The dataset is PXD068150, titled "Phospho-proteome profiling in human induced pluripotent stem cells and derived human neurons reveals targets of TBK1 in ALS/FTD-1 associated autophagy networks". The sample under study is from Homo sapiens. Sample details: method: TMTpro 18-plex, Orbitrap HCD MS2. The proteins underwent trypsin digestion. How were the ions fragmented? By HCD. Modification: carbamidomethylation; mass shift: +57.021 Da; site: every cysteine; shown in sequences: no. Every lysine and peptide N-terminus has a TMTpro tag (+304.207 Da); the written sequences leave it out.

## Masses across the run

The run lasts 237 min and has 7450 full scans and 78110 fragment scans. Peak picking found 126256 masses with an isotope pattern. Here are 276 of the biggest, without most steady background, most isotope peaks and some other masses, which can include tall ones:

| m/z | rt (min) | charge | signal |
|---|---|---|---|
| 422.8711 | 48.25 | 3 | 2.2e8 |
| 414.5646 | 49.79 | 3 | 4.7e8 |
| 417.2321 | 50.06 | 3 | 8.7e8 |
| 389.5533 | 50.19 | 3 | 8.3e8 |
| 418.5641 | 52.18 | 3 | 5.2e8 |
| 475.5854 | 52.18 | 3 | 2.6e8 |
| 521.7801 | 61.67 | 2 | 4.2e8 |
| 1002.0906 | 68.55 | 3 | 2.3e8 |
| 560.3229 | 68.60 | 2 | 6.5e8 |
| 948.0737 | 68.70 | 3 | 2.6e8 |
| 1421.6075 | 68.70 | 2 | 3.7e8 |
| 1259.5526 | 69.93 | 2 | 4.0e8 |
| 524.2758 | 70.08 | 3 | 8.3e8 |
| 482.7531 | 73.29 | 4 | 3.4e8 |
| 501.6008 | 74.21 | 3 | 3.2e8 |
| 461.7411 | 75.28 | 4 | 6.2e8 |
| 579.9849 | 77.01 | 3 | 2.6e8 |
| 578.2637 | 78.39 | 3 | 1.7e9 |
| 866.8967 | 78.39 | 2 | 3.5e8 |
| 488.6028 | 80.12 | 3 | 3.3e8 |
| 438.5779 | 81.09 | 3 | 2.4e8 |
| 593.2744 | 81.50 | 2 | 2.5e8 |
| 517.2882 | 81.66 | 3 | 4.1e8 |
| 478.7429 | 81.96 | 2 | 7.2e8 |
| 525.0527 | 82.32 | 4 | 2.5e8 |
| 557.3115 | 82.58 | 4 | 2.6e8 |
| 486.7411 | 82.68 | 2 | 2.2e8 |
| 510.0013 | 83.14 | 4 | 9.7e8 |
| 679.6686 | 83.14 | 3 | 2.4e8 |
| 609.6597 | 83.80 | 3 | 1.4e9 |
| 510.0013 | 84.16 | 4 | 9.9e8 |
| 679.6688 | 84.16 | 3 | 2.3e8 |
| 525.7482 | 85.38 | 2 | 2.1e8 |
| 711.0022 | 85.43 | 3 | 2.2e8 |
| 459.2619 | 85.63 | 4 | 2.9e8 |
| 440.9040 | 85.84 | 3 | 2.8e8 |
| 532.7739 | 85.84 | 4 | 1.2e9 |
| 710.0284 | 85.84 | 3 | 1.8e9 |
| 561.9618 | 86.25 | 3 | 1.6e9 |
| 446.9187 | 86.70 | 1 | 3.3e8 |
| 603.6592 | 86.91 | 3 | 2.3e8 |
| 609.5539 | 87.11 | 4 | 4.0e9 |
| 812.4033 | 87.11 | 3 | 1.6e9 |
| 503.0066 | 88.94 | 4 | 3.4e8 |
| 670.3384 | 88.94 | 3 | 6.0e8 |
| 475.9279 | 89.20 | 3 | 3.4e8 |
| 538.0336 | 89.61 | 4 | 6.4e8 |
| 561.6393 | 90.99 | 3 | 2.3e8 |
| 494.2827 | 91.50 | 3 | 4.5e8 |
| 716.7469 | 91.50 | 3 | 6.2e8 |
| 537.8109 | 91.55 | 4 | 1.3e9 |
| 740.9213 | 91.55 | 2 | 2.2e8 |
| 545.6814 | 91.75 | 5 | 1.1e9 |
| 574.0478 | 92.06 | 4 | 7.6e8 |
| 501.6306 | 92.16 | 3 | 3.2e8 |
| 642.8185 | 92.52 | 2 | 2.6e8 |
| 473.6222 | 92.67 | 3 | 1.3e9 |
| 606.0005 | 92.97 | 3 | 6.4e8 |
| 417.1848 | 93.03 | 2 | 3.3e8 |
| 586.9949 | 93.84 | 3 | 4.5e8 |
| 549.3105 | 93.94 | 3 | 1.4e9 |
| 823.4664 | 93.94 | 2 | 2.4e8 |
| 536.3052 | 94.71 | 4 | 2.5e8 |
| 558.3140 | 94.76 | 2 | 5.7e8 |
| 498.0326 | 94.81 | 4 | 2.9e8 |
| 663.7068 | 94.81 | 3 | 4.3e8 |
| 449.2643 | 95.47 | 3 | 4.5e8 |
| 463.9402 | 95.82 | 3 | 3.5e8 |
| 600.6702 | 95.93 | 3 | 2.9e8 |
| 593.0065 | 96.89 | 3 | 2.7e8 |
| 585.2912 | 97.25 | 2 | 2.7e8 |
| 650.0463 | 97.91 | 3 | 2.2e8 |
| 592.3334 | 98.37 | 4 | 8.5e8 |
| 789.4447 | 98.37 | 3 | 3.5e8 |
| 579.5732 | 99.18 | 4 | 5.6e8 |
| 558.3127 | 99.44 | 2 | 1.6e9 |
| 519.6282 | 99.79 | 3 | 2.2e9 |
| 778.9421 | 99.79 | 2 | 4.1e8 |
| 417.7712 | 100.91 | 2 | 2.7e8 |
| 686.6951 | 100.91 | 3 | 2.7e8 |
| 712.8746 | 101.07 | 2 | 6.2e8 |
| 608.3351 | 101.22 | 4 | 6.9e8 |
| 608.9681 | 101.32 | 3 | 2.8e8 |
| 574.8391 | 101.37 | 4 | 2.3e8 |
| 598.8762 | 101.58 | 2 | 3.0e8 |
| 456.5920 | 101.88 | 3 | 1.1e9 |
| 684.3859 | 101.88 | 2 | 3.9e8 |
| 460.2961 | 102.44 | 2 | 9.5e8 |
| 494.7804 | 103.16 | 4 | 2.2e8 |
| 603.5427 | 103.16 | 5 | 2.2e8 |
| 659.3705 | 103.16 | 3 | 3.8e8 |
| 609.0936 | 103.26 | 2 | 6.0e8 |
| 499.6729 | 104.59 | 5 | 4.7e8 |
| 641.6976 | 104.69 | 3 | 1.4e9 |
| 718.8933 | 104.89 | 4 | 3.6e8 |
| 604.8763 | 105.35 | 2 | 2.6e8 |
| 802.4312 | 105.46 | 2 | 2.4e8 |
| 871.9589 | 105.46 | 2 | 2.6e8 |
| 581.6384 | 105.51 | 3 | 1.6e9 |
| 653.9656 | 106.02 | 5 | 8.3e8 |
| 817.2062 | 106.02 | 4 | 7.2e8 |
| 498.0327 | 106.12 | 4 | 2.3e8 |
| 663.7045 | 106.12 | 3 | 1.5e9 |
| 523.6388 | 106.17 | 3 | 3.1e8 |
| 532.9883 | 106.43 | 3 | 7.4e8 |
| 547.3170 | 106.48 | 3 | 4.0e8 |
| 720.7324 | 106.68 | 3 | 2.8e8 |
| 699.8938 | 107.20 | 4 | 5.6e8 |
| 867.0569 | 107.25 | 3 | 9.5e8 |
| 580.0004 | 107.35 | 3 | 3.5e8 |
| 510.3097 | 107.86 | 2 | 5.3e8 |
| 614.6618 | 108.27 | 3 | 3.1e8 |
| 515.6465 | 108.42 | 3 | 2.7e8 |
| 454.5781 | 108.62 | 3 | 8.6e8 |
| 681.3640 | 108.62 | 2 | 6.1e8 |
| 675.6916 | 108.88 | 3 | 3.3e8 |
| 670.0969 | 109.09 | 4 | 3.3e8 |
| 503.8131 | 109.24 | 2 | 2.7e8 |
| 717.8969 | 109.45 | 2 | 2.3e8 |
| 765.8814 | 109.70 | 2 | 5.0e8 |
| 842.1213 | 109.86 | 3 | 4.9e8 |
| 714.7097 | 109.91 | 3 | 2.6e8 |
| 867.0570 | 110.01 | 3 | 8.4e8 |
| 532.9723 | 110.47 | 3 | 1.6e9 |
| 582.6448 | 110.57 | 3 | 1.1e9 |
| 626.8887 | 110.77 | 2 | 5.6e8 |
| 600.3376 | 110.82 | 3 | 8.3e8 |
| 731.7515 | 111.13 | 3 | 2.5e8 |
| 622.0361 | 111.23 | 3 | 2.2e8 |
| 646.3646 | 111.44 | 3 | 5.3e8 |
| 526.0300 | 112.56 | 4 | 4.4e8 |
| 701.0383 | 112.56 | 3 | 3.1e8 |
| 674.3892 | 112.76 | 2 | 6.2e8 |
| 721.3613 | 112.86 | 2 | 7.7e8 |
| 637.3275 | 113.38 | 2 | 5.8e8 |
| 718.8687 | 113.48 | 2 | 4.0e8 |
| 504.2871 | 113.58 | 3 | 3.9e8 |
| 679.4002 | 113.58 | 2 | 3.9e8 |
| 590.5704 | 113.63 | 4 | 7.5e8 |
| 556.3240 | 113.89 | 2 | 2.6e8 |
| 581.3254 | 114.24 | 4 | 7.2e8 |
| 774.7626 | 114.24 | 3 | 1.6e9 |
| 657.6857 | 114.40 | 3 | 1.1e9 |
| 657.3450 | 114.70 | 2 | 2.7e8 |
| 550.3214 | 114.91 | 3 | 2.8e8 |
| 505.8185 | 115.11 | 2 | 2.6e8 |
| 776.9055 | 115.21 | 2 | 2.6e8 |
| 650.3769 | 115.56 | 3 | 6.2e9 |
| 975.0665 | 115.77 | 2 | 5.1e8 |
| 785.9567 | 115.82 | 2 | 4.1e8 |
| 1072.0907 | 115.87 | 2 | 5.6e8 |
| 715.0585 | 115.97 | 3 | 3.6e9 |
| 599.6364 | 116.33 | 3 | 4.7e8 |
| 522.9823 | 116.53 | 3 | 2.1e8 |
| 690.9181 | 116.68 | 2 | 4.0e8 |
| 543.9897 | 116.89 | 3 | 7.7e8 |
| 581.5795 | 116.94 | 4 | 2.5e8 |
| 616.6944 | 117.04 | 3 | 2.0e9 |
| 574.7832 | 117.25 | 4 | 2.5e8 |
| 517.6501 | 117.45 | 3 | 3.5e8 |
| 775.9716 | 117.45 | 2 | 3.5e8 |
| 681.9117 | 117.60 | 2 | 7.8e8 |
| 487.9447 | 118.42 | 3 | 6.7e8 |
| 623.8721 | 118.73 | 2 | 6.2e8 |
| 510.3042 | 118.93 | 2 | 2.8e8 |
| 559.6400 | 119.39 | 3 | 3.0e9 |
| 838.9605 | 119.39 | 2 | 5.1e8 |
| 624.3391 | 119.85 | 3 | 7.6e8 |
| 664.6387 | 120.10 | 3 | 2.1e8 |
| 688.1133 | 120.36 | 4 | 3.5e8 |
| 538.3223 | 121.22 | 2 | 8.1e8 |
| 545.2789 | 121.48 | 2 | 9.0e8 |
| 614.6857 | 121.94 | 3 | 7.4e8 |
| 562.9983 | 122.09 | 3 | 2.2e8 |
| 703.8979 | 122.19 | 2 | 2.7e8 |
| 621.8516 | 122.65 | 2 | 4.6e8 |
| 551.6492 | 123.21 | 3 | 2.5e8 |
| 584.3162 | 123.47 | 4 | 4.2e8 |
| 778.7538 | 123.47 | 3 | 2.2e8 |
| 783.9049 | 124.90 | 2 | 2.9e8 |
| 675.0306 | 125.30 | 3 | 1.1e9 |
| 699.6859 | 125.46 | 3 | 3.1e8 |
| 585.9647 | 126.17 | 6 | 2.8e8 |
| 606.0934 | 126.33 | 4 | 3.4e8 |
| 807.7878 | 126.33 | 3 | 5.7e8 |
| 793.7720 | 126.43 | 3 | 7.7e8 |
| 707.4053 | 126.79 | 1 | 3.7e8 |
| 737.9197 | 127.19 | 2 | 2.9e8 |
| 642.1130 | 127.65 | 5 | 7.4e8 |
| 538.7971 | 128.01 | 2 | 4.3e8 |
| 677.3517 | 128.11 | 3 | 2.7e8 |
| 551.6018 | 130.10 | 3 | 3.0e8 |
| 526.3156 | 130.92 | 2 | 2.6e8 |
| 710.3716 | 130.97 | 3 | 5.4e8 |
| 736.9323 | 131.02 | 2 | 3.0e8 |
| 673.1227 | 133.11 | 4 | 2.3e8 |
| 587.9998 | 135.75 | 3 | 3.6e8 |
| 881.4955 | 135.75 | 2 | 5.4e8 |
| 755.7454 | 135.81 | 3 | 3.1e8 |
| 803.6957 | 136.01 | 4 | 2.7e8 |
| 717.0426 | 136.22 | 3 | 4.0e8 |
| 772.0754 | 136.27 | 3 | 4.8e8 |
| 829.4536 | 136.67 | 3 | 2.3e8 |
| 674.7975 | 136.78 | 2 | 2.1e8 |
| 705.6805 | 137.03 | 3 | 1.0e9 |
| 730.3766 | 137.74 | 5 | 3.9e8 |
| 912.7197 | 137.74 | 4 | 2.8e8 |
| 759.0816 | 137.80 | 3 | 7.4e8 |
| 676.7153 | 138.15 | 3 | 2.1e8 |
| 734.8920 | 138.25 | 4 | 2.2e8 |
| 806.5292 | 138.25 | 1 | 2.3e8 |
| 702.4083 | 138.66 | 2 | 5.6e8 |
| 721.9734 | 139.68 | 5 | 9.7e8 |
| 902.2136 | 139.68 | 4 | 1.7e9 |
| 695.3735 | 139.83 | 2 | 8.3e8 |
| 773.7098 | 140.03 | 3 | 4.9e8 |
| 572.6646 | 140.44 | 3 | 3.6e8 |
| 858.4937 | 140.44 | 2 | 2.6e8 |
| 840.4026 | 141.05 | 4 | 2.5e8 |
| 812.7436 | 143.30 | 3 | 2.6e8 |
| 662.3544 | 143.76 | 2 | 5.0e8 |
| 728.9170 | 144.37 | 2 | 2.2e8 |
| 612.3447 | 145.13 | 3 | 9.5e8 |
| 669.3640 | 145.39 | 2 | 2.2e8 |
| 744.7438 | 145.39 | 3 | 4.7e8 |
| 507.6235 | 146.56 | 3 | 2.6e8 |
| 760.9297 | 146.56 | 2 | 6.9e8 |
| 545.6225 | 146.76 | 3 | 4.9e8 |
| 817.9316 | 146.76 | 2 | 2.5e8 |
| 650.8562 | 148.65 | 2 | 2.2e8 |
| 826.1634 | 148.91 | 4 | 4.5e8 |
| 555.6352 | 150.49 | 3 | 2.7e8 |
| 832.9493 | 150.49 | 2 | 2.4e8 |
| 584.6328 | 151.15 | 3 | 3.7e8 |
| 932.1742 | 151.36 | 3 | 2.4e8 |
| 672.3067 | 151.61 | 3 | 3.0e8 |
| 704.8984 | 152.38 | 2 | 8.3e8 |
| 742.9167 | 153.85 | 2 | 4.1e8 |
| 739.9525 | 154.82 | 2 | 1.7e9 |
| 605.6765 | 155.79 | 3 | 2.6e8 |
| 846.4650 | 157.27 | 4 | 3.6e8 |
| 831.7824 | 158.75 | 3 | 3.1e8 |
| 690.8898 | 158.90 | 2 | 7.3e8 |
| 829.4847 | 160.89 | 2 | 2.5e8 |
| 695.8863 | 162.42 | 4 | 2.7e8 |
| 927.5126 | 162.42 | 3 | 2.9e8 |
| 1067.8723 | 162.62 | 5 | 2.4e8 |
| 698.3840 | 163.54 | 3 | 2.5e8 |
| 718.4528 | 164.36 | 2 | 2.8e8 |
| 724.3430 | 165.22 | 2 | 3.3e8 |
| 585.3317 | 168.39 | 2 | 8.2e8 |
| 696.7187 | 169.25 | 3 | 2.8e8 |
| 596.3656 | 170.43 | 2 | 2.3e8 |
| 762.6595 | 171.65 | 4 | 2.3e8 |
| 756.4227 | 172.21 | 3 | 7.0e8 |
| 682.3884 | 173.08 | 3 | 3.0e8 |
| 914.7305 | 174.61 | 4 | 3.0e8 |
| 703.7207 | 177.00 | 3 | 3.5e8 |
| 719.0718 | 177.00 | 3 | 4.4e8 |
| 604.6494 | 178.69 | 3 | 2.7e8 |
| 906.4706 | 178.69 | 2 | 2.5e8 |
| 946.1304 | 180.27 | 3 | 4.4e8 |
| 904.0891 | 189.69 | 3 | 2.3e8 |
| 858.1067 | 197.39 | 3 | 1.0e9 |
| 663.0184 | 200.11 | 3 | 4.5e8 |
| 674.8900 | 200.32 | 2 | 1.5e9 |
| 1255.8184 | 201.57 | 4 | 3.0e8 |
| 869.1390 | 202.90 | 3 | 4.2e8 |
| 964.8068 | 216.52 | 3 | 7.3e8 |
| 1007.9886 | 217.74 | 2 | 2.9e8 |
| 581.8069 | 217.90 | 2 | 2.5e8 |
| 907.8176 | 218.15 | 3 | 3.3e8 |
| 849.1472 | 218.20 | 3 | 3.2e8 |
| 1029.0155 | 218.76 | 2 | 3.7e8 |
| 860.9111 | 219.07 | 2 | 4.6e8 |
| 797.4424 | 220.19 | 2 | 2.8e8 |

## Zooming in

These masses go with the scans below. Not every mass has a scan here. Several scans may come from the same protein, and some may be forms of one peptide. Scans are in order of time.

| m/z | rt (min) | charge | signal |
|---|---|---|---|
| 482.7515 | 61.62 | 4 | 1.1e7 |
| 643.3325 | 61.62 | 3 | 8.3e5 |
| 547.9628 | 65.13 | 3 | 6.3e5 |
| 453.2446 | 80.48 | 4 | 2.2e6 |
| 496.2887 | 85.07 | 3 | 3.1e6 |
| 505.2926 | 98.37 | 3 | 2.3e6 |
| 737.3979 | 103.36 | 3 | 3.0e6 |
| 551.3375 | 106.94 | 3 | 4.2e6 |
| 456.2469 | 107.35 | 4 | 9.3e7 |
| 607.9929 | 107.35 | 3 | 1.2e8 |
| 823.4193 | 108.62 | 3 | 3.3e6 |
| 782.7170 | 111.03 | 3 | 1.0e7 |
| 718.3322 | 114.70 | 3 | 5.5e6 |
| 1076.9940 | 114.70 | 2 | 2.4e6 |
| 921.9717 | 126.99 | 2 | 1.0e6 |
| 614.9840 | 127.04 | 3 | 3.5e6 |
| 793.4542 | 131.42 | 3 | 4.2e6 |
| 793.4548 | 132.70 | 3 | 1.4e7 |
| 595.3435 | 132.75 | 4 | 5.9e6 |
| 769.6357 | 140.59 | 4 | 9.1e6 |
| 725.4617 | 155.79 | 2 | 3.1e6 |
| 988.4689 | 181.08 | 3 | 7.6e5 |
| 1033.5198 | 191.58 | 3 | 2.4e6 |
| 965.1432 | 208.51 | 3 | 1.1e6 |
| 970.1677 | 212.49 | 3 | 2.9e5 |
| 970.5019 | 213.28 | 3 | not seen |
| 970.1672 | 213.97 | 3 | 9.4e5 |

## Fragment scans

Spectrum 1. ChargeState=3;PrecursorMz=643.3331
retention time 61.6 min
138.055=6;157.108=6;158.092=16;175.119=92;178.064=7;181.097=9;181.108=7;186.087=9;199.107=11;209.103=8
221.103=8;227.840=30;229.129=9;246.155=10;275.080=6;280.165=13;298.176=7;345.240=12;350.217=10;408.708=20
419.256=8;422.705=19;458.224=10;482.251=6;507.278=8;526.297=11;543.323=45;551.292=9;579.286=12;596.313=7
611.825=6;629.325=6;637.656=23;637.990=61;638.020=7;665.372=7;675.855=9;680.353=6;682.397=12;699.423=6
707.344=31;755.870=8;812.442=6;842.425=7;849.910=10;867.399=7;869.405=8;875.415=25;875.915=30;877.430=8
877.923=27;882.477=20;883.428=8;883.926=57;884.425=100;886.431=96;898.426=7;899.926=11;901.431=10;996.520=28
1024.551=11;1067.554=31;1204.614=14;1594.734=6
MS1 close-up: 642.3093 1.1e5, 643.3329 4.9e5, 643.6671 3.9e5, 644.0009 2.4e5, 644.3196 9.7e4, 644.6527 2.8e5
Identified fragments: y1-H2O = 157.108, y1-NH3 = 158.092, y1 = 175.119, y2-NH3 = 229.129, y2 = 246.155, PTV-H2O internal = 280.165, PTV internal = 298.176, y6++ = 350.217, b1 = 419.256, b4++ = 422.705, b5++ = 458.224, y9++ = 507.278, y5-NH3 = 526.297, y5 = 543.323, a2 = 551.292, b2 = 579.286, prec-NH3+++ = 637.656, y6-NH3 = 682.397, y6 = 699.423, b3 = 707.344, b13++ = 877.430, y8-NH3 = 882.477, y9-NH3 = 996.520, y10-NH3 = 1067.554, y11-NH3 = 1204.614
Rank 1: NCQHANAERPTVAR [99%]
From: U3 small nucleolar RNA-associated protein 18 homolog (UTP18, Q9Y5J1)

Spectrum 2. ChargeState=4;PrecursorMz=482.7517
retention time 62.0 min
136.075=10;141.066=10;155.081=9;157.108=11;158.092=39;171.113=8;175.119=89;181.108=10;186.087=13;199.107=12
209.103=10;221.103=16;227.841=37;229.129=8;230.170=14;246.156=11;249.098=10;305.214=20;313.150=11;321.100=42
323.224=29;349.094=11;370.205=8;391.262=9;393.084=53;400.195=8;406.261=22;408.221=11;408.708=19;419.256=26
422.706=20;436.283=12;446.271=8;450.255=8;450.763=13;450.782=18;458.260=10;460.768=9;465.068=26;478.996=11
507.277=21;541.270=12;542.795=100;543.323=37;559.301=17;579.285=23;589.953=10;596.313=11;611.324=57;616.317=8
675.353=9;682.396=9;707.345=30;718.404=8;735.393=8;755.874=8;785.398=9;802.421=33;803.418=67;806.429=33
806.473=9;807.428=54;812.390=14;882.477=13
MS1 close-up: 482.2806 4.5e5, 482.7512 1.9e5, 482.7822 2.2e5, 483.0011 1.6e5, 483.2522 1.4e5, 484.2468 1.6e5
Same neutral mass as scan 1, at another charge and at about the same time. Recurring here: that scan's b1, b2, b3, b4++, y1, y2, y5 and y9++.
Identified fragments: y1-H2O = 157.108, y1-NH3 = 158.092, y1 = 175.119, y2-NH3 = 229.129, y2 = 246.156, tag ion = 305.214, a1 = 391.262, b1 = 419.256, b4++ = 422.706, y4 = 446.271, y8++ = 450.255, y9++ = 507.277, y10++ = 542.795, y5 = 543.323, b2 = 579.285, y11++ = 611.324, y12++ = 675.353, y6-NH3 = 682.396, b3 = 707.345, y8-NH3 = 882.477
Rank 1: NCQHANAERPTVAR [99%]
From: U3 small nucleolar RNA-associated protein 18 homolog (UTP18, Q9Y5J1)

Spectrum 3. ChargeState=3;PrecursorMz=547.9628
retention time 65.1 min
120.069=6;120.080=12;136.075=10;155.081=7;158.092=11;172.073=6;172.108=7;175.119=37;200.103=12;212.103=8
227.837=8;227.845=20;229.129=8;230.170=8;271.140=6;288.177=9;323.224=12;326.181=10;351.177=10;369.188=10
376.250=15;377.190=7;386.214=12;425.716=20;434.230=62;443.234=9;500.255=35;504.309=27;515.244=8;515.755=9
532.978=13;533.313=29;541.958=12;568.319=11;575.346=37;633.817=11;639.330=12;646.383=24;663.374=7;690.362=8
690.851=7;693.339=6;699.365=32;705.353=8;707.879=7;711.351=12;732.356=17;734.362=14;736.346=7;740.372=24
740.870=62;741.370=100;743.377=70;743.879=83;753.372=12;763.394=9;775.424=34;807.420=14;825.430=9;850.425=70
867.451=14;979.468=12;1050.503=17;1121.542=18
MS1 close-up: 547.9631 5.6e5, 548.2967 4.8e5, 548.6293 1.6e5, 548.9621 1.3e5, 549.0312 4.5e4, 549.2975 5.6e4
Identified fragments: GP internal = 155.081, y1-NH3 = 158.092, QA-CO internal = 172.108, y1 = 175.119, QA internal = 200.103, PN internal = 212.103, QAA internal = 271.140, y4-NH3 = 369.188, b1 = 376.250, y8-NH3++ = 377.190, y4 = 386.214, y9-NH3++ = 425.716, y9++ = 434.230, y5 = 443.234, y6 = 500.255, b2 = 504.309, prec-H2O+++ = 541.958, b3 = 575.346, y13++ = 633.817, y7-NH3 = 639.330, b4 = 646.383, y8-NH3 = 753.372, b5 = 775.424, y9-NH3 = 850.425, y9 = 867.451, y10-NH3 = 979.468, y11-NH3 = 1050.503, y12-NH3 = 1121.542
Rank 1: AQAAEPNRGGPGGR [99%]
From: TAF6-like RNA polymerase II p300/CBP-associated factor-associated factor 65 kDa subunit 6L (TAF6L, Q9Y6J9)

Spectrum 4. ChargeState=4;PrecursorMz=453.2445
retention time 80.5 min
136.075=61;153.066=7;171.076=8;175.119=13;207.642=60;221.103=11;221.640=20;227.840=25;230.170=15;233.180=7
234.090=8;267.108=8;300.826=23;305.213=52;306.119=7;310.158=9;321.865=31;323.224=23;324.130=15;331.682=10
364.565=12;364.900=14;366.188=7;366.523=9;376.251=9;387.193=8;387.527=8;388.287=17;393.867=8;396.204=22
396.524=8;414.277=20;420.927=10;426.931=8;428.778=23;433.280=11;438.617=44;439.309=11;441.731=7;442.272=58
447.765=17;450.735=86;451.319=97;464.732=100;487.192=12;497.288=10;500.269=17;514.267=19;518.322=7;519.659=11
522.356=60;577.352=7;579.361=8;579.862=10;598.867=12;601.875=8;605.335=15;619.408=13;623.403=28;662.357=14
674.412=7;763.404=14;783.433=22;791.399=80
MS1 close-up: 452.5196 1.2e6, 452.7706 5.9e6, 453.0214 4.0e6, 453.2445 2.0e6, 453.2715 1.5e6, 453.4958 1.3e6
Identified fragments: imm(Y) = 136.075, b1++ = 221.640, EH internal = 267.108, tag ion = 305.213, GEH-H2O internal = 306.119, b5+++ = 310.158, GEH internal = 324.130, b3++ = 331.682, b4-H2O++ = 387.193, b4++ = 396.204, b7+++ = 396.524, a1 = 414.277, b1 = 442.272, y1 = 451.319, b5++ = 464.732, YGEH internal = 487.192, b6++ = 514.267, y2 = 522.356, b2 = 605.335, y3 = 623.403, b3 = 662.357, a4 = 763.404, y4 = 783.433, b4 = 791.399
Rank 1: HYGEHVCTAK [99%]
From: Myb-binding protein 1A (MYBBP1A, Q9BQG0)

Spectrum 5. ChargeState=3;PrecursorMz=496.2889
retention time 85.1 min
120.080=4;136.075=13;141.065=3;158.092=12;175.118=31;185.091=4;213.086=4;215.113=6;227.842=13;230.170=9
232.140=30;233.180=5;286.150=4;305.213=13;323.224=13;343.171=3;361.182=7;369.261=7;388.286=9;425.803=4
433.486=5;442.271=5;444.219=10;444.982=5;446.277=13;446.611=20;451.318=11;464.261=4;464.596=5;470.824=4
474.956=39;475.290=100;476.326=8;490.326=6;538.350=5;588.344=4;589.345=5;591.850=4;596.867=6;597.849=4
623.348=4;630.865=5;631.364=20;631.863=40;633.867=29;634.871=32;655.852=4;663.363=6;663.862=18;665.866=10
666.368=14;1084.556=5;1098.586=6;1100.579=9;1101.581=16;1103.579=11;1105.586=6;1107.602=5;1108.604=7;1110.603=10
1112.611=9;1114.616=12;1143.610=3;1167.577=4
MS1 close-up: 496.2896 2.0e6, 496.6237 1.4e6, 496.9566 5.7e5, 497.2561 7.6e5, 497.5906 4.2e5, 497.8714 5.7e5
Identified fragments: y1-NH3 = 158.092, y1 = 175.118, y2-NH3 = 215.113, y2 = 232.140, tag ion = 305.213, y3-H2O = 343.171, y3 = 361.182, b1++ = 369.261, b2++ = 425.803, y4-CH4SO = 444.219, prec-CH4SO+++ = 474.956, b3++ = 490.326
Rank 1: KLEM[+15.9949]EGR [90%]
From: Integrator complex subunit 11 (INTS11, Q5TA45)

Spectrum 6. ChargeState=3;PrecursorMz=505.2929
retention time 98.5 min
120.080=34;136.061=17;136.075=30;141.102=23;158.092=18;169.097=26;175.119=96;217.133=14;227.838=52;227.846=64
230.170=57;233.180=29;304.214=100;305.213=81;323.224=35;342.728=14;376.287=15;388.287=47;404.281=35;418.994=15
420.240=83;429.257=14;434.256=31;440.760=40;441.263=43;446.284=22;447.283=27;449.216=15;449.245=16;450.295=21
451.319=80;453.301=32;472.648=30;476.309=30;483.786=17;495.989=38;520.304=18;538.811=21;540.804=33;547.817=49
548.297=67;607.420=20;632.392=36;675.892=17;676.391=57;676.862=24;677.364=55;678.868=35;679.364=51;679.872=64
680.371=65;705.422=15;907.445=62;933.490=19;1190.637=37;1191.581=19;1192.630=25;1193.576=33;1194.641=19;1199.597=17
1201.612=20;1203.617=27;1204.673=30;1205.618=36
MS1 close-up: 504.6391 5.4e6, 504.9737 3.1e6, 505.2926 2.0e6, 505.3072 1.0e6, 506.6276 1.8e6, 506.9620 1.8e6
Identified fragments: imm(F) = 120.080, y1-NH3 = 158.092, y1 = 175.119, y2++ = 304.214, tag ion = 305.213, b1 = 420.240, y5++ = 483.786, a2 = 520.304, y6-H2O++ = 538.811, y6++ = 547.817, b2 = 548.297, y2 = 607.420, y3-NH3 = 705.422, b5 = 907.445
Rank 1: DQPFDKR [45%]
From: Chromodomain Y-like protein (CDYL, Q9Y232), if the peptide is right

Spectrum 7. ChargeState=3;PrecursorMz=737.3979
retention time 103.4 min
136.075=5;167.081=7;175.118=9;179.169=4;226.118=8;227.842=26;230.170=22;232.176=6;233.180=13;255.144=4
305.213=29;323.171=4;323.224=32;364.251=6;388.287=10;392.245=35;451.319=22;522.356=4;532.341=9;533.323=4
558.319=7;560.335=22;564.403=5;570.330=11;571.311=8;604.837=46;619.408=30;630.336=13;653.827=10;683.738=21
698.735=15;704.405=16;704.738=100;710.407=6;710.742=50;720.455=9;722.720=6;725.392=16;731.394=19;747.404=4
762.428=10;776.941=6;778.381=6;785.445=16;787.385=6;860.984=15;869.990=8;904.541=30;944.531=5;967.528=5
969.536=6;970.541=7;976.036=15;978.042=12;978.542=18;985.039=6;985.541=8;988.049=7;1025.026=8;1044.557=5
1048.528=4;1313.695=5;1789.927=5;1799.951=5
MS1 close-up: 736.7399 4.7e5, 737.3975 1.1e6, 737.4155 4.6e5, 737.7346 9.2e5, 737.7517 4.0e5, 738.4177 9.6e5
Identified fragments: APG internal = 226.118, tag ion = 305.213, PAPG internal = 323.171, a1 = 364.251, b1 = 392.245, y1 = 451.319, y2 = 522.356, a3 = 532.341, b3 = 560.335, b9++ = 570.330, b10-H3PO4++ = 604.837, y3 = 619.408, b10++ = 653.827, prec-H3PO4+++ = 704.738, y4 = 720.455, prec-H2O+++ = 731.394, b13-H3PO4++ = 747.404, y13-H3PO4++ = 776.941, b6 = 785.445, b13-H2O++ = 787.385, y15-H3PO4++ = 860.984, y6 = 904.541
Rank 1: SPAPGAPTRS[+79.9663]PSTPAK [98%]
From: Myb-binding protein 1A (MYBBP1A, Q9BQG0)

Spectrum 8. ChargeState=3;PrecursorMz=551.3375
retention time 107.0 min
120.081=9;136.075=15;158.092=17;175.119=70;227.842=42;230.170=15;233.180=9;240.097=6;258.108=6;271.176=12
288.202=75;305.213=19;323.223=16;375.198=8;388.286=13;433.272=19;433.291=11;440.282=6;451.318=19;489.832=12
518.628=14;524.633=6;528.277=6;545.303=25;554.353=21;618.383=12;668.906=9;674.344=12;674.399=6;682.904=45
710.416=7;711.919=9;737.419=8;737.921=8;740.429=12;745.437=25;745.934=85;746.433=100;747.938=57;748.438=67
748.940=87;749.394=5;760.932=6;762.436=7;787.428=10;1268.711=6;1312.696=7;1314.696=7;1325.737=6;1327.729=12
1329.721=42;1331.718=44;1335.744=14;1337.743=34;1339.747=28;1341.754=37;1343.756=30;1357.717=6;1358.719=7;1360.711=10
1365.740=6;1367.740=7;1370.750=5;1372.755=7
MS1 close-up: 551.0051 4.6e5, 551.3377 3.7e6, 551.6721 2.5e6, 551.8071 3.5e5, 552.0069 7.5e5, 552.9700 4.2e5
Identified fragments: y1-NH3 = 158.092, y1 = 175.119, y2-NH3 = 271.176, y2 = 288.202, tag ion = 305.213, b1 = 433.272, b2++ = 433.291, b3++ = 489.832, y4-NH3 = 528.277, y4 = 545.303, b4++ = 554.353, b5++ = 618.383, y5 = 674.344, b6++ = 682.904, y6 = 787.428
Rank 1: QKIEQELR [99%]
From: Integrator complex subunit 11 (INTS11, Q5TA45)

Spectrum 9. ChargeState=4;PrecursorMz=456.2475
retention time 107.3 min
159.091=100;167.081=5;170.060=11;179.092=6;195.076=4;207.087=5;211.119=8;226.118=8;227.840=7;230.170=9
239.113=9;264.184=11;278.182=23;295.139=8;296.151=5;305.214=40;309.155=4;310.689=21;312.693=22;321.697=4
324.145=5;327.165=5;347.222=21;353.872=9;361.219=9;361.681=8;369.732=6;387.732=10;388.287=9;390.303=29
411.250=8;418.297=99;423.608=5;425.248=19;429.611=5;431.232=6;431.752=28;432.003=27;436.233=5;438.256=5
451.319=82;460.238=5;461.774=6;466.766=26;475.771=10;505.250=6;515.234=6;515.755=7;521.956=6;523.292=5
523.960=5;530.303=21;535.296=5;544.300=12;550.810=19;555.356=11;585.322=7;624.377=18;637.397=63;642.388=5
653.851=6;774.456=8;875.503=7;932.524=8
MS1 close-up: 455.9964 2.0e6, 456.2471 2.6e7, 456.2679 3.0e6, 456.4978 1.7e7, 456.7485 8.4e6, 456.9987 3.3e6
Identified fragments: imm(W) = 159.091, TH-CO internal = 211.119, PQ internal = 226.118, TH internal = 239.113, b2++ = 278.182, HW-CO internal = 296.151, tag ion = 305.214, PQT-H2O internal = 309.155, y2-NH3++ = 310.689, b3-H3PO4++ = 312.693, HW internal = 324.145, PQT internal = 327.165, b4-H3PO4++ = 361.219, b3++ = 361.681, y3++ = 387.732, a1 = 390.303, b1 = 418.297, b5-H3PO4++ = 425.248, prec-H3PO4++++ = 431.752, prec-H3PO4++++ isotope = 432.003, y4++ = 438.256, y1 = 451.319, b6-H3PO4++ = 475.771, b6-H2O++ = 515.755, b7-H3PO4++ = 544.300, y6++ = 550.810, b2 = 555.356, y7-H3PO4++ = 585.322, b3-H3PO4 = 624.377, y2 = 637.397, y8-H3PO4++ = 653.851, y3 = 774.456, y4 = 875.503
Rank 1: LHS[+79.9663]PQTHWK [99%]
From: tRNA endonuclease ANKZF1 (ANKZF1, Q9H8Y5)

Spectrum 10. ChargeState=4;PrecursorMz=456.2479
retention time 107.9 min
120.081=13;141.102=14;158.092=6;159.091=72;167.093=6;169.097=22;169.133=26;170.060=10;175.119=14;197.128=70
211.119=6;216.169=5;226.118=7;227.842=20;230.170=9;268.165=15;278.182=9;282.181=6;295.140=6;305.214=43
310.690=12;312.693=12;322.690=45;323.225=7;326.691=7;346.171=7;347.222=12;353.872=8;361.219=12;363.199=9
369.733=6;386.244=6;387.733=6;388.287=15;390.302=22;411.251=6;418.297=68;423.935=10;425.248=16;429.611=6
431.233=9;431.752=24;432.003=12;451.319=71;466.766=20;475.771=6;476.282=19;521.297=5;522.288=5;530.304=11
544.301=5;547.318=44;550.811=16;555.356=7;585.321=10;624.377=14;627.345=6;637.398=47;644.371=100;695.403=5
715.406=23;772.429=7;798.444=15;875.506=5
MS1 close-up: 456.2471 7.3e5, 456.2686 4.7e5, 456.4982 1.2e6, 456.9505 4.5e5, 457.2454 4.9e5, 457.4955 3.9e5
The same precursor as scan 9. The peaks in common include scan 9's b1, b2, b2++, y1, y2, y3++, y4 and y6++.
Identified fragments: imm(W) = 159.091, b2++ = 278.182, tag ion = 305.214, y2-NH3++ = 310.690, b3-H3PO4++ = 312.693, b4-H3PO4++ = 361.219, y3++ = 387.733, a1 = 390.302, b1 = 418.297, b5-H3PO4++ = 425.248, prec-H3PO4++++ = 431.752, prec-H3PO4++++ isotope = 432.003, y1 = 451.319, b6-H3PO4++ = 475.771, b7-H3PO4++ = 544.301, y6++ = 550.811, b2 = 555.356, y7-H3PO4++ = 585.321, b3-H3PO4 = 624.377, y2 = 637.398, y4 = 875.506
Rank 1: LHS[+79.9663]PQTHWK [99%]
From: tRNA endonuclease ANKZF1 (ANKZF1, Q9H8Y5)

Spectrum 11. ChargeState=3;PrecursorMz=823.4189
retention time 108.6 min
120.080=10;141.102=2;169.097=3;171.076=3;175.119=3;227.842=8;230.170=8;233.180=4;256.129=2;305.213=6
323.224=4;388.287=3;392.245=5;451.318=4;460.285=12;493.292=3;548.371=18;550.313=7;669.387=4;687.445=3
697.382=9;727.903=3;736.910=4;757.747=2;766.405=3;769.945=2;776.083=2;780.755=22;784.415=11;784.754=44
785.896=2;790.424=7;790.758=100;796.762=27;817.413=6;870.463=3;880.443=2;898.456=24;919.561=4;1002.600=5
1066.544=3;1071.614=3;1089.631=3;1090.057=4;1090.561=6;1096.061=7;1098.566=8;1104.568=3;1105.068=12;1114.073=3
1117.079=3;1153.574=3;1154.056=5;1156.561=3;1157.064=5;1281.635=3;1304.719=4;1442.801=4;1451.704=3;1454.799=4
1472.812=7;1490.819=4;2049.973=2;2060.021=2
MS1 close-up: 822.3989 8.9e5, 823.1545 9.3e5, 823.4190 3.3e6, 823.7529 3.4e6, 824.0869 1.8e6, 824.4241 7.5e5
Identified fragments: imm(F) = 120.080, PA-CO internal = 141.102, PA internal = 169.097, PAS internal = 256.129, tag ion = 305.213, b1 = 392.245, y1 = 451.318, y5++ = 460.285, b2 = 493.292, y2 = 548.371, b3 = 550.313, a4 = 669.387, y3-NH3 = 687.445, b4 = 697.382, y11-H3PO4++ = 736.910, b5-H2O = 766.405, b5 = 784.415, y11++ = 785.896, prec-H3PO4+++ = 790.758, prec-H2O+++ = 817.413, a6 = 870.463, b6-H2O = 880.443, b6 = 898.456, y5 = 919.561, y6-H3PO4 = 1002.600, b8 = 1066.544, y7-H3PO4 = 1089.631, b9 = 1153.574, b10 = 1281.635, y9-H3PO4 = 1304.719, b12-H3PO4 = 1451.704, y11-H3PO4 = 1472.812
Rank 1: STGFSNPASQST[+79.9663]SQRPK [80%]; alternatively STGFSNPASQS[+79.9663]TSQRPK [20%]
The doubt is over which residue is modified.
From: Coiled-coil domain-containing protein 28A (CCDC28A, Q8IWP9)

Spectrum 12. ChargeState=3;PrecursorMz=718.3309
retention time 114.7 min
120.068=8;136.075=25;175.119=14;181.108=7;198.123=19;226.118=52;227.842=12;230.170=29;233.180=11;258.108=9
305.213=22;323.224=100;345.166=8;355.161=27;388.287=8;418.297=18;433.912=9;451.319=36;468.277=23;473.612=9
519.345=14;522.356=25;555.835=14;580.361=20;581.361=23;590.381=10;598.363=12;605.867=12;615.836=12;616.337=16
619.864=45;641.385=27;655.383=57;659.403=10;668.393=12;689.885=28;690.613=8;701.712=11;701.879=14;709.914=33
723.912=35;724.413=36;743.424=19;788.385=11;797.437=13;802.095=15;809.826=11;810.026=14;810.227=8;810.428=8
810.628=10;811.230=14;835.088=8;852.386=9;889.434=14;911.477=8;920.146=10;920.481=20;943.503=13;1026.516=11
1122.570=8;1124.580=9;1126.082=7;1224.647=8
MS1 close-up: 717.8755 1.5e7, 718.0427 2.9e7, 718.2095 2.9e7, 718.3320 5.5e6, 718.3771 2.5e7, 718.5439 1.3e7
Identified fragments: imm(Y) = 136.075, y1 = 175.119, tag ion = 305.213, b1 = 468.277, b2 = 581.361, b3 = 668.393, y7-CH4SO = 788.385, b4 = 797.437, y7 = 852.386, y8-CH4SO = 889.434, b5 = 911.477
Rank 1: YISENCETSTM[+15.9949]NIDR [90%]
From: Histone-lysine N-methyltransferase EHMT2 (EHMT2, Q96KQ7)

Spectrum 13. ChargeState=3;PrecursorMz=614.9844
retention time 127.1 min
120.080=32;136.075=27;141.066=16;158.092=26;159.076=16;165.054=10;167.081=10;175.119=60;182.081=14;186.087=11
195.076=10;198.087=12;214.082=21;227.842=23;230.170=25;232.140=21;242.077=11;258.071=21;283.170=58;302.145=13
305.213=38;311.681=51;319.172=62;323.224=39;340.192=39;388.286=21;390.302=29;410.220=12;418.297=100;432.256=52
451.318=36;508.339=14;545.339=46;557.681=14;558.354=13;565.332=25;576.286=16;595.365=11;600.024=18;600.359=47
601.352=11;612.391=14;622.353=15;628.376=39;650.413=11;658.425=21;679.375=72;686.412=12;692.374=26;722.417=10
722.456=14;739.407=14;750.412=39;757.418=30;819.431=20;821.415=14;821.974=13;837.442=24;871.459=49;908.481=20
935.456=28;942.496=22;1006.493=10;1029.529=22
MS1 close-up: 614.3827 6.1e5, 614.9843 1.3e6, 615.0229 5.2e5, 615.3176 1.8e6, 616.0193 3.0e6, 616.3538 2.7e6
Identified fragments: AS-H2O internal = 141.066, y1-NH3 = 158.092, AS internal = 159.076, y1 = 175.119, AN internal = 186.087, y2 = 232.140, y3-NH3 = 302.145, tag ion = 305.213, y3 = 319.172, a1 = 390.302, b1 = 418.297, y4 = 432.256, y5 = 545.339, b3-CH4SO = 558.354, b2 = 565.332, b3 = 622.353, y6-CH4SO = 628.376, b4 = 679.375, b5-CH4SO = 686.412, y6 = 692.374, a5 = 722.417, b5 = 750.412, y7-CH4SO = 757.418, b6-H2O = 819.431, y7 = 821.415, b6 = 837.442, y8-CH4SO = 871.459, b7 = 908.481, y8 = 935.456, y9-CH4SO = 942.496, y9 = 1006.493, y10-CH4SO = 1029.529
Rank 1: IM[+15.9949]GGASANEM[+15.9949]LLSGR [99%]
From: Chromodomain Y-like protein (CDYL, Q9Y232)

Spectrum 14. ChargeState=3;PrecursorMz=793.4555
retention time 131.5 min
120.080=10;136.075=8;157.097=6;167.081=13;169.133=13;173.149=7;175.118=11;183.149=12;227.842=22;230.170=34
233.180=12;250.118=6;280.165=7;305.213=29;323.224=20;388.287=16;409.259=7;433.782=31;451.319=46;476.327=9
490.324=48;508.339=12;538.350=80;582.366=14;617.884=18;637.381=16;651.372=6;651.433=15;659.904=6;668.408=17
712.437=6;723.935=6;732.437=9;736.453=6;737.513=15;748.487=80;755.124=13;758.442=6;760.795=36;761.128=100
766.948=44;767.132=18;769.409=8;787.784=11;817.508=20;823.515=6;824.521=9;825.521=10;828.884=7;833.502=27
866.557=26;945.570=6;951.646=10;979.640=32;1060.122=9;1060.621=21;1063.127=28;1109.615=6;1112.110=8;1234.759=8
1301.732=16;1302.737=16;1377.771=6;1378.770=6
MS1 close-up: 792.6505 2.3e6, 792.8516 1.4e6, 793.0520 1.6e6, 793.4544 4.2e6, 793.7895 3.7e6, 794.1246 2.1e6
Identified fragments: tag ion = 305.213, y5-H3PO4++ = 409.259, b2++ = 433.782, y1 = 451.319, b3++ = 490.324, y2 = 538.350, b5++ = 582.366, b6++ = 617.884, y10-H3PO4++ = 651.372, y3 = 651.433, b7++ = 668.408, b8++ = 732.437, b1 = 737.513, y4 = 748.487, prec-H3PO4+++ = 760.795, b9-H3PO4++ = 766.948, prec-NH3+++ = 787.784, y5-H3PO4 = 817.508, b2 = 866.557, y6-H3PO4 = 945.570, a3 = 951.646, b3 = 979.640, b6 = 1234.759, y10-H3PO4 = 1301.732, y10-H3PO4 isotope = 1302.737
Rank 1: KEIPSATQS[+79.9663]PISK [99%]
From: Myb-binding protein 1A (MYBBP1A, Q9BQG0)

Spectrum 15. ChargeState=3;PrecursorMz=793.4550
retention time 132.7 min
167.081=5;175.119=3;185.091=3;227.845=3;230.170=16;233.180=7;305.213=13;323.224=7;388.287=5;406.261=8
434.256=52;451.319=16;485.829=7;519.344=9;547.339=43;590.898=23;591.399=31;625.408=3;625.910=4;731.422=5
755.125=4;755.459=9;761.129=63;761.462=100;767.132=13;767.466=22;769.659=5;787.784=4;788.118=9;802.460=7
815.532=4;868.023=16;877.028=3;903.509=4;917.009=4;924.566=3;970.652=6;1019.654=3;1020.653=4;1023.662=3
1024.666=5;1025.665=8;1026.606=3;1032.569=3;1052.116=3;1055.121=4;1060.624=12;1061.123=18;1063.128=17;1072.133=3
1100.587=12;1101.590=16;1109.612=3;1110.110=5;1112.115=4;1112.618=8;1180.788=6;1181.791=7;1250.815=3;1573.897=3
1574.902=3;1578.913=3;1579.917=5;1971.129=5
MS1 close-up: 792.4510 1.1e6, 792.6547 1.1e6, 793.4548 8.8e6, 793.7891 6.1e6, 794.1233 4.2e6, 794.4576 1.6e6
Identified fragments: tag ion = 305.213, a1 = 406.261, b1 = 434.256, y1 = 451.319, y3++ = 485.829, a2 = 519.344, b2 = 547.339, y5++ = 590.898, y5++ isotope = 591.399, y6-H3PO4++ = 625.408, y6-H3PO4++ isotope = 625.910, b4 = 731.422, prec-NH3+++ = 787.784, prec-NH3+++ isotope = 788.118, b5 = 802.460, b6 = 903.509, y3 = 970.652, b8-H3PO4 = 1100.587, b8-H3PO4 isotope = 1101.590, y5 = 1180.788, y5 isotope = 1181.791
Rank 1: EIPSATQS[+79.9663]PISKK [99%]
From: Myb-binding protein 1A (MYBBP1A, Q9BQG0)

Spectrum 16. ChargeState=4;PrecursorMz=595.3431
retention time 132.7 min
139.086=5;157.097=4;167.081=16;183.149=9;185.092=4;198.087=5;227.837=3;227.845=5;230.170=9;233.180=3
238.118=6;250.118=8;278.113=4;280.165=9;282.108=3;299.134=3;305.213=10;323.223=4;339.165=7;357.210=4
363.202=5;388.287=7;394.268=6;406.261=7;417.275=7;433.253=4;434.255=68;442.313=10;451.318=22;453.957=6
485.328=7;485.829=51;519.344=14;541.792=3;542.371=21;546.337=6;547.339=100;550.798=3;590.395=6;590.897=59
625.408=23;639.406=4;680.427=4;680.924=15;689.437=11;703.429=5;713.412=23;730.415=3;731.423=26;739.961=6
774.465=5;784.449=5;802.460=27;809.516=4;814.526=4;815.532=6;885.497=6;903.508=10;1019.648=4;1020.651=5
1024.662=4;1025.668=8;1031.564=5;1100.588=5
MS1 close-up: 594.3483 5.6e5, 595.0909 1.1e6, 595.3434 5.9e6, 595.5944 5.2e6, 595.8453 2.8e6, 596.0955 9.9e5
The same neutral mass as scan 15, at another charge and at about the same time. The peaks in common include that scan's b1, b2, b4, b5, b6, y1, y3++ and y5++.
Identified fragments: PS-CO internal = 157.097, PS-H2O internal = 167.081, PS internal = 185.092, tag ion = 305.213, y5+++ = 394.268, a1 = 406.261, b1 = 434.255, y2++ = 442.313, y1 = 451.318, y3++ = 485.829, a2 = 519.344, y4++ = 542.371, b2 = 547.339, y5++ = 590.897, y6-H3PO4++ = 625.408, y7-H3PO4++ = 689.437, a4 = 703.429, b4-H2O = 713.412, b4 = 731.423, y8-H3PO4++ = 739.961, a5 = 774.465, b5-H2O = 784.449, b5 = 802.460, b6-H2O = 885.497, b6 = 903.508, b7 = 1031.564, b8-H3PO4 = 1100.588
Rank 1: EIPSATQS[+79.9663]PISKK [99%]
From: Myb-binding protein 1A (MYBBP1A, Q9BQG0)

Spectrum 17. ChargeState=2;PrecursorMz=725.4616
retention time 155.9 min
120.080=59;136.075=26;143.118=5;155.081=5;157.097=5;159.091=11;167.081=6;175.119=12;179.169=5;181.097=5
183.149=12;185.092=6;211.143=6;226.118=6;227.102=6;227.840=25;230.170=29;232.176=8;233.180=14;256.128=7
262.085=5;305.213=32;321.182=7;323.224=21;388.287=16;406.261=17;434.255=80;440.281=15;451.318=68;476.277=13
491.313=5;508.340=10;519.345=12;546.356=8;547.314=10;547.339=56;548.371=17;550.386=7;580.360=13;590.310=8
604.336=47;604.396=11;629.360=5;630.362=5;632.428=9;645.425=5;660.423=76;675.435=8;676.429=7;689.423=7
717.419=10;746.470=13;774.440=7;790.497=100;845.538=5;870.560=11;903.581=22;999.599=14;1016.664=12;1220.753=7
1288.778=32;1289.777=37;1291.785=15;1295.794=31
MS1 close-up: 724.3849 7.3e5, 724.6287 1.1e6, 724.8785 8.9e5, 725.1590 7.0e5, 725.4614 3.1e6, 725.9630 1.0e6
Identified fragments: IP-CO internal = 183.149, IP internal = 211.143, PE internal = 227.102, tag ion = 305.213, a1 = 406.261, b1 = 434.255, y1 = 451.318, a2 = 519.345, b2 = 547.339, a3 = 632.428, b3 = 660.423, y3-H2O = 675.435, y4 = 790.497, y5 = 903.581, b6 = 999.599, y6 = 1016.664
Rank 1: ELIPELK [45%]; alternatively IEIPLEK [5%]; alternatively EIIPLEK [5%]

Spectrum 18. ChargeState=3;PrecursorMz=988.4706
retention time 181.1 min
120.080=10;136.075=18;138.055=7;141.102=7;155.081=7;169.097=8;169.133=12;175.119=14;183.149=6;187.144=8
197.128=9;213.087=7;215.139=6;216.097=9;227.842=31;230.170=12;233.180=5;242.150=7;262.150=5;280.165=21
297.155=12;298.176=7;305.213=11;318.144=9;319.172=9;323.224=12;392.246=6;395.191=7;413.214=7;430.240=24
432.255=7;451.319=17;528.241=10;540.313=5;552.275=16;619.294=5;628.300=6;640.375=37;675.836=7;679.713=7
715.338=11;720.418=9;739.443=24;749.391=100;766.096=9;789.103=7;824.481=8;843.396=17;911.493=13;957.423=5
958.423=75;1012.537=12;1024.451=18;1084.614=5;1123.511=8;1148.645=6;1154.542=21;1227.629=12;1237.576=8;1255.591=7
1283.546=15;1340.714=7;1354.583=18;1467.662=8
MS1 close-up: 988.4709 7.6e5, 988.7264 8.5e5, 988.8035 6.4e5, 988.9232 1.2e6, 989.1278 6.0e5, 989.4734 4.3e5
Identified fragments: imm(Y) = 136.075, PG internal = 155.081, PV-CO internal = 169.133, y1 = 175.119, TL-CO internal = 187.144, PV internal = 197.128, DP internal = 213.087, TL internal = 215.139, LQ internal = 242.150, y2 = 262.150, PVT-H2O internal = 280.165, PVT internal = 298.176, tag ion = 305.213, PGY internal = 318.144, y3 = 319.172, b1 = 392.246, y4 = 432.255, b2 = 552.275, b3 = 715.338, y7 = 749.391, b4 = 843.396, b5 = 958.423, y9 = 1024.451, y10 = 1123.511, b7 = 1154.542, b8-H2O = 1237.576, b8 = 1255.591, y11 = 1283.546, y12 = 1354.583, y13 = 1467.662
Rank 1: SCYQDPVTLQLACVCDPGYIGSR [99%]
From: Laminin subunit beta-1 (LAMB1, P07942)

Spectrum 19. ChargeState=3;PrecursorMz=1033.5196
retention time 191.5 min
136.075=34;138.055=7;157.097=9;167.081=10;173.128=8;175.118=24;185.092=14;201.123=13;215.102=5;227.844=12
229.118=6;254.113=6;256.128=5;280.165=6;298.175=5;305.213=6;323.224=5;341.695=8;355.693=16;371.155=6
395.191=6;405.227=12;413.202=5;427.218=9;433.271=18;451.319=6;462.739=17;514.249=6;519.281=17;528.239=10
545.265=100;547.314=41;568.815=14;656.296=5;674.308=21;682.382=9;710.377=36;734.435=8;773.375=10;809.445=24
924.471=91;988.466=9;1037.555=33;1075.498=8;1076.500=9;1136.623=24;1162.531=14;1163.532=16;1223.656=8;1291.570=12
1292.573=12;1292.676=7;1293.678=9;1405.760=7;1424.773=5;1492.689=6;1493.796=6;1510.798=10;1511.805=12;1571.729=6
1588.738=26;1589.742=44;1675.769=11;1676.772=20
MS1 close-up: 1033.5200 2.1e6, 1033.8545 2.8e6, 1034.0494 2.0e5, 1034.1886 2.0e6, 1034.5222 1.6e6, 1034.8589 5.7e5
Identified fragments: imm(Y) = 136.075, SP-CO internal = 157.097, SP-H2O internal = 167.081, SL-CO internal = 173.128, y1 = 175.118, SP internal = 185.092, SL internal = 201.123, VD internal = 215.102, DL internal = 229.118, PGT internal = 256.128, LSP-H2O internal = 280.165, LSP internal = 298.175, tag ion = 305.213, PGTD internal = 371.155, PSLE internal = 427.218, b1 = 433.271, PSLES internal = 514.249, y5-NH3 = 528.239, y5 = 545.265, b2 = 547.314, y6-H2O = 656.296, y6 = 674.308, a3 = 682.382, b3 = 710.377, y7 = 773.375, b4 = 809.445, b5 = 924.471, y9 = 988.466, b6 = 1037.555, y10 = 1075.498, y10 isotope = 1076.500, b7 = 1136.623, y11 = 1162.531, y11 isotope = 1163.532, b8 = 1223.656, y12 = 1291.570, y12 isotope = 1292.573, b9-H2O = 1292.676, b9-H2O isotope = 1293.678, b10-H2O = 1405.760, b11 = 1510.798, b11 isotope = 1511.805, y15 = 1588.738, y15 isotope = 1589.742, y16 = 1675.769, y16 isotope = 1676.772
Rank 1: QNYVDLVSSLSPSLESSSQVEPGTDR [99%]
From: Enoyl-CoA delta isomerase 2 (ECI2, O75521)

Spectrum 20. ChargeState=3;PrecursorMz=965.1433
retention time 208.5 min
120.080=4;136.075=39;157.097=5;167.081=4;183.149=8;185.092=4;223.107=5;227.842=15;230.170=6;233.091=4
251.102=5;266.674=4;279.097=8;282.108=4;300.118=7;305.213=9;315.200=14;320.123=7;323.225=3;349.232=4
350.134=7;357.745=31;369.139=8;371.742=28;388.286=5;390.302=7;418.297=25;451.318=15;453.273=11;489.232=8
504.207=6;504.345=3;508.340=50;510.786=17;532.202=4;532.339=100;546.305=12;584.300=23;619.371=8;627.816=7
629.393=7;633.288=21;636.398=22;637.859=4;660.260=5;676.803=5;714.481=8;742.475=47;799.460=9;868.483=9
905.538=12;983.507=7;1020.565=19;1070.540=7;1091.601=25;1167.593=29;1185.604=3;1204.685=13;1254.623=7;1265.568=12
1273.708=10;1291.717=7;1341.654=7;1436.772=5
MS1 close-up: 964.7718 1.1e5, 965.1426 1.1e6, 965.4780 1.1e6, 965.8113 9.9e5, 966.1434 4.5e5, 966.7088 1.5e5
Identified fragments: imm(Y) = 136.075, SP-CO internal = 157.097, SP-H2O internal = 167.081, SP internal = 185.092, SY-CO internal = 223.107, SY-H2O internal = 233.091, SY internal = 251.102, YD internal = 279.097, PSD-H2O internal = 282.108, PSD internal = 300.118, tag ion = 305.213, YDA internal = 350.134, a1 = 390.302, b1 = 418.297, y1 = 451.318, PIYD internal = 489.232, a2 = 504.345, y2 = 508.340, b2 = 532.339, y8-H3PO4++ = 584.300, y3-NH3 = 619.371, y9-H3PO4++ = 627.816, b3 = 629.393, y8++ = 633.288, y3 = 636.398, y9++ = 676.803, a4 = 714.481, b4 = 742.475, y4 = 799.460, y5-H3PO4 = 868.483, b5 = 905.538, y6-H3PO4 = 983.507, b6 = 1020.565, y7-H3PO4 = 1070.540, b7 = 1091.601, y8-H3PO4 = 1167.593, b8 = 1204.685, y9-H3PO4 = 1254.623, y8 = 1265.568, b9-H2O = 1273.708, b9 = 1291.717, y10-H3PO4 = 1341.654, b10-H2O = 1436.772
Rank 1: INPIYDALSYSSPSDS[+79.9663]YQGK [95%]
From: Nectin-2 (NECTIN2, Q92692)

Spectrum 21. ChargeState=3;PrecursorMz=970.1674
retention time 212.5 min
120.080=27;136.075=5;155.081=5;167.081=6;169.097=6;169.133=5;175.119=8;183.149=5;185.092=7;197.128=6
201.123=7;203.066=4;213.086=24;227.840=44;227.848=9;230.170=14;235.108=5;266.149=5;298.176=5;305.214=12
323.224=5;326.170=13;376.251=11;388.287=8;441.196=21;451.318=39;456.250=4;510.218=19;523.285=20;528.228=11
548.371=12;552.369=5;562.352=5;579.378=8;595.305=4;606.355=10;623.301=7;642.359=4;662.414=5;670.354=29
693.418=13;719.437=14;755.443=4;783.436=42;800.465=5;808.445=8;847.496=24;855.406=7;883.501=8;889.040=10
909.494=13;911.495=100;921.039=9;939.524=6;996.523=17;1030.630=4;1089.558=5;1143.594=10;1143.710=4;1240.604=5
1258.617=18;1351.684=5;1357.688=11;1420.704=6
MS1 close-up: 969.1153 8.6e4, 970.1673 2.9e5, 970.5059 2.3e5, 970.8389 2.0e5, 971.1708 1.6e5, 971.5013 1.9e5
Identified fragments: imm(F) = 120.080, PD-CO internal = 185.092, SL internal = 201.123, DS internal = 203.066, PD internal = 213.086, FS internal = 235.108, tag ion = 305.214, PDL internal = 326.170, b1 = 376.251, PDLD internal = 441.196, y1 = 451.318, b2 = 523.285, PDLDS internal = 528.228, y2-NH3 = 562.352, y2 = 579.378, b3-CH4SO = 606.355, a3 = 642.359, b3 = 670.354, y3 = 693.418, b4-CH4SO = 719.437, a4 = 755.443, b4 = 783.436, y4 = 808.445, b5-CH4SO = 847.496, a5 = 883.501, y5 = 909.494, b5 = 911.495, y6 = 996.523, y7 = 1143.594, y8-H2O = 1240.604, y8 = 1258.617, b9 = 1351.684, y9 = 1357.688, b10-H2O = 1420.704
Rank 1: AM[+15.9949]FLQPDLDSLVDFSTN[+0.9840]NQK [98%]
From: Myb-binding protein 1A (MYBBP1A, Q9BQG0)

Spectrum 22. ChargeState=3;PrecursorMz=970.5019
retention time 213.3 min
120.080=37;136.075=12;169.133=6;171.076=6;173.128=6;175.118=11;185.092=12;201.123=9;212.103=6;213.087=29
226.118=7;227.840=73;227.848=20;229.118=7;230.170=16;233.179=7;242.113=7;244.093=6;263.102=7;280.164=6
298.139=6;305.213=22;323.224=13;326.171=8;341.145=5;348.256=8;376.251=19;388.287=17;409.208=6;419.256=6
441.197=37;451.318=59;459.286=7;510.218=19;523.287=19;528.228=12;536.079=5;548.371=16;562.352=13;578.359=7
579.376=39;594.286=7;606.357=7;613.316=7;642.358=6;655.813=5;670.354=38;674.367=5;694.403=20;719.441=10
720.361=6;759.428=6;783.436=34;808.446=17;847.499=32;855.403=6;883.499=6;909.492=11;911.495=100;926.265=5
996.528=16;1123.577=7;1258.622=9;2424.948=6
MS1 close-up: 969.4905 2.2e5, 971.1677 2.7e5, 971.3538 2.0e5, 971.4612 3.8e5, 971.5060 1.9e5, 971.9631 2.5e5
Identified fragments: imm(F) = 120.080, SL-CO internal = 173.128, PD-CO internal = 185.092, SL internal = 201.123, PD internal = 213.087, QP internal = 226.118, DL internal = 229.118, N[+0.9840]Q internal = 244.093, DF internal = 263.102, tag ion = 305.213, PDL internal = 326.171, QPD internal = 341.145, a1 = 348.256, b1 = 376.251, PDLD internal = 441.197, y1 = 451.318, b2-CH4SO = 459.286, b2 = 523.287, PDLDS internal = 528.228, y2-NH3 = 562.352, y2 = 579.376, b3-CH4SO = 606.357, a3 = 642.358, b3 = 670.354, y3 = 694.403, b4-CH4SO = 719.441, b4 = 783.436, y4 = 808.446, b5-CH4SO = 847.499, a5 = 883.499, y5 = 909.492, b5 = 911.495, y6 = 996.528, b7 = 1123.577, y8 = 1258.622
Rank 1: AM[+15.9949]FLQPDLDSLVDFSTNN[+0.9840]QK isolated at M+1 [80%]
From: Myb-binding protein 1A (MYBBP1A, Q9BQG0), if the peptide is right

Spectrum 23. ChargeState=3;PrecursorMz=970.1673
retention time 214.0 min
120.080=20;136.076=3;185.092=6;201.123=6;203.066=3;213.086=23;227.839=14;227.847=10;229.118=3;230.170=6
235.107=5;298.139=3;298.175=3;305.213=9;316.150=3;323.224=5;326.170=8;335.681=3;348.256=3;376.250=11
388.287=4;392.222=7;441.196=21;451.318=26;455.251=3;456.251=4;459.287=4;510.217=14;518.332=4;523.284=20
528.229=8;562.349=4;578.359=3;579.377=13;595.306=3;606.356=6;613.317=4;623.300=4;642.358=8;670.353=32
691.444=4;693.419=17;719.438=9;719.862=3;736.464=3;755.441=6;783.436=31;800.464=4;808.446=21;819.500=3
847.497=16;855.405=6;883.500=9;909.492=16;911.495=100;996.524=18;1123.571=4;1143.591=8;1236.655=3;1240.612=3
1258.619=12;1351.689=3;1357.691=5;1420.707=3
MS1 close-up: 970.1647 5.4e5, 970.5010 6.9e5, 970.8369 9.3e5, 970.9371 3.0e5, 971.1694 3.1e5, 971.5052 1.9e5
Same precursor as scan 21, but 2 min later. Recurring here: that scan's y2, y3, y4, y5, y6, y7, y8 and y9.
Identified fragments: imm(F) = 120.080, PD-CO internal = 185.092, SL internal = 201.123, DS internal = 203.066, PD internal = 213.086, DL internal = 229.118, FS internal = 235.107, LDS-H2O internal = 298.139, tag ion = 305.213, LDS internal = 316.150, PDL internal = 326.170, a1 = 348.256, b1 = 376.250, PDLD internal = 441.196, y1 = 451.318, y5++ = 455.251, b2-CH4SO = 459.287, b2 = 523.284, PDLDS internal = 528.229, y2-NH3 = 562.349, y2 = 579.377, b3-CH4SO = 606.356, a3 = 642.358, b3 = 670.353, y3 = 693.419, b4-CH4SO = 719.438, a4 = 755.441, b4 = 783.436, y4 = 808.446, b5-CH4SO = 847.497, a5 = 883.500, y5 = 909.492, b5 = 911.495, y6 = 996.524, b7 = 1123.571, y7 = 1143.591, b8 = 1236.655, y8-H2O = 1240.612, y8 = 1258.619, b9 = 1351.689, y9 = 1357.691, b10-H2O = 1420.707
Rank 1: AM[+15.9949]FLQPDLDSLVDFSTN[+0.9840]NQK [95%]
From: Myb-binding protein 1A (MYBBP1A, Q9BQG0)

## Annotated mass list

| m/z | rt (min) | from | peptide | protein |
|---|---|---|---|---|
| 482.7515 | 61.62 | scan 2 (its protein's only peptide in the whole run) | NCQHANAERPTVAR | UTP18 (rests on one peptide) |
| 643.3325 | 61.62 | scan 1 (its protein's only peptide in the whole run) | NCQHANAERPTVAR | UTP18 (rests on one peptide) |
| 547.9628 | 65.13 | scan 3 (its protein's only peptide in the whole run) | AQAAEPNRGGPGGR | TAF6L (rests on one peptide) |
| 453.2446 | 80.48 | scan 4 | HYGEHVCTAK | MYBBP1A |
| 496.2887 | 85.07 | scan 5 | KLEM[+15.9949]EGR | INTS11 |
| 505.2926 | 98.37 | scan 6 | DQPFDKR (only a guess) | CDYL, if the peptide is right |
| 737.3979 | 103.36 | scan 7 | SPAPGAPTRS[+79.9663]PSTPAK | MYBBP1A |
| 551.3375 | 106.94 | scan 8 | QKIEQELR | INTS11 |
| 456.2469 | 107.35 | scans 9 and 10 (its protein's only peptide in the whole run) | LHS[+79.9663]PQTHWK | ANKZF1 (rests on one peptide) |
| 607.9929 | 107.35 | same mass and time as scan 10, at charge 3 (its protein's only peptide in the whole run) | LHS[+79.9663]PQTHWK | ANKZF1 (rests on one peptide) |
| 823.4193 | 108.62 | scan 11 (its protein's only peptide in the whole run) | STGFSNPASQST[+79.9663]SQRPK (site uncertain) | CCDC28A (rests on one peptide) |
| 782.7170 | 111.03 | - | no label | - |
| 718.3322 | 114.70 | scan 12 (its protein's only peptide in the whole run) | YISENCETSTM[+15.9949]NIDR | EHMT2 (rests on one peptide) |
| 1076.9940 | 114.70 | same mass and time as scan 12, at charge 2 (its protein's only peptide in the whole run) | YISENCETSTM[+15.9949]NIDR | EHMT2 (rests on one peptide) |
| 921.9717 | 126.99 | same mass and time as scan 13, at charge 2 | IM[+15.9949]GGASANEM[+15.9949]LLSGR | CDYL |
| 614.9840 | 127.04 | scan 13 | IM[+15.9949]GGASANEM[+15.9949]LLSGR | CDYL |
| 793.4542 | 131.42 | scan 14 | KEIPSATQS[+79.9663]PISK | MYBBP1A |
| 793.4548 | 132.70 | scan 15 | EIPSATQS[+79.9663]PISKK | MYBBP1A |
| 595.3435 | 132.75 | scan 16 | EIPSATQS[+79.9663]PISKK | MYBBP1A |
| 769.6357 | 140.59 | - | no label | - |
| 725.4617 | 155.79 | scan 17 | ELIPELK (only a guess) | - |
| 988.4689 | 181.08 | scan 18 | SCYQDPVTLQLACVCDPGYIGSR | LAMB1 |
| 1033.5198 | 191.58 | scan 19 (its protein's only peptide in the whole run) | QNYVDLVSSLSPSLESSSQVEPGTDR | ECI2 (rests on one peptide) |
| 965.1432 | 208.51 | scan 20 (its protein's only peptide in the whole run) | INPIYDALSYSSPSDS[+79.9663]YQGK | NECTIN2 (rests on one peptide) |
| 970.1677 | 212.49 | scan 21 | AM[+15.9949]FLQPDLDSLVDFSTN[+0.9840]NQK | MYBBP1A |
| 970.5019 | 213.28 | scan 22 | AM[+15.9949]FLQPDLDSLVDFSTNN[+0.9840]QK isolated at M+1 (uncertain) | MYBBP1A, if the peptide is right |
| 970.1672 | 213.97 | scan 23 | AM[+15.9949]FLQPDLDSLVDFSTN[+0.9840]NQK | MYBBP1A |

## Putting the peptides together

- Scans 4, 7, 14, 15, 16, 21 and 23: 5 peptides of Myb-binding protein 1A (MYBBP1A, Q9BQG0). These scans cover residues 332-341, 412-431, 1155-1168 and 1232-1247 of its 1328 residues. Scan 22 may belong here too.
- Scans 5 and 8: 2 peptides of Integrator complex subunit 11 (INTS11, Q5TA45). These scans cover residues 369-375 and 425-432 of its 600 residues.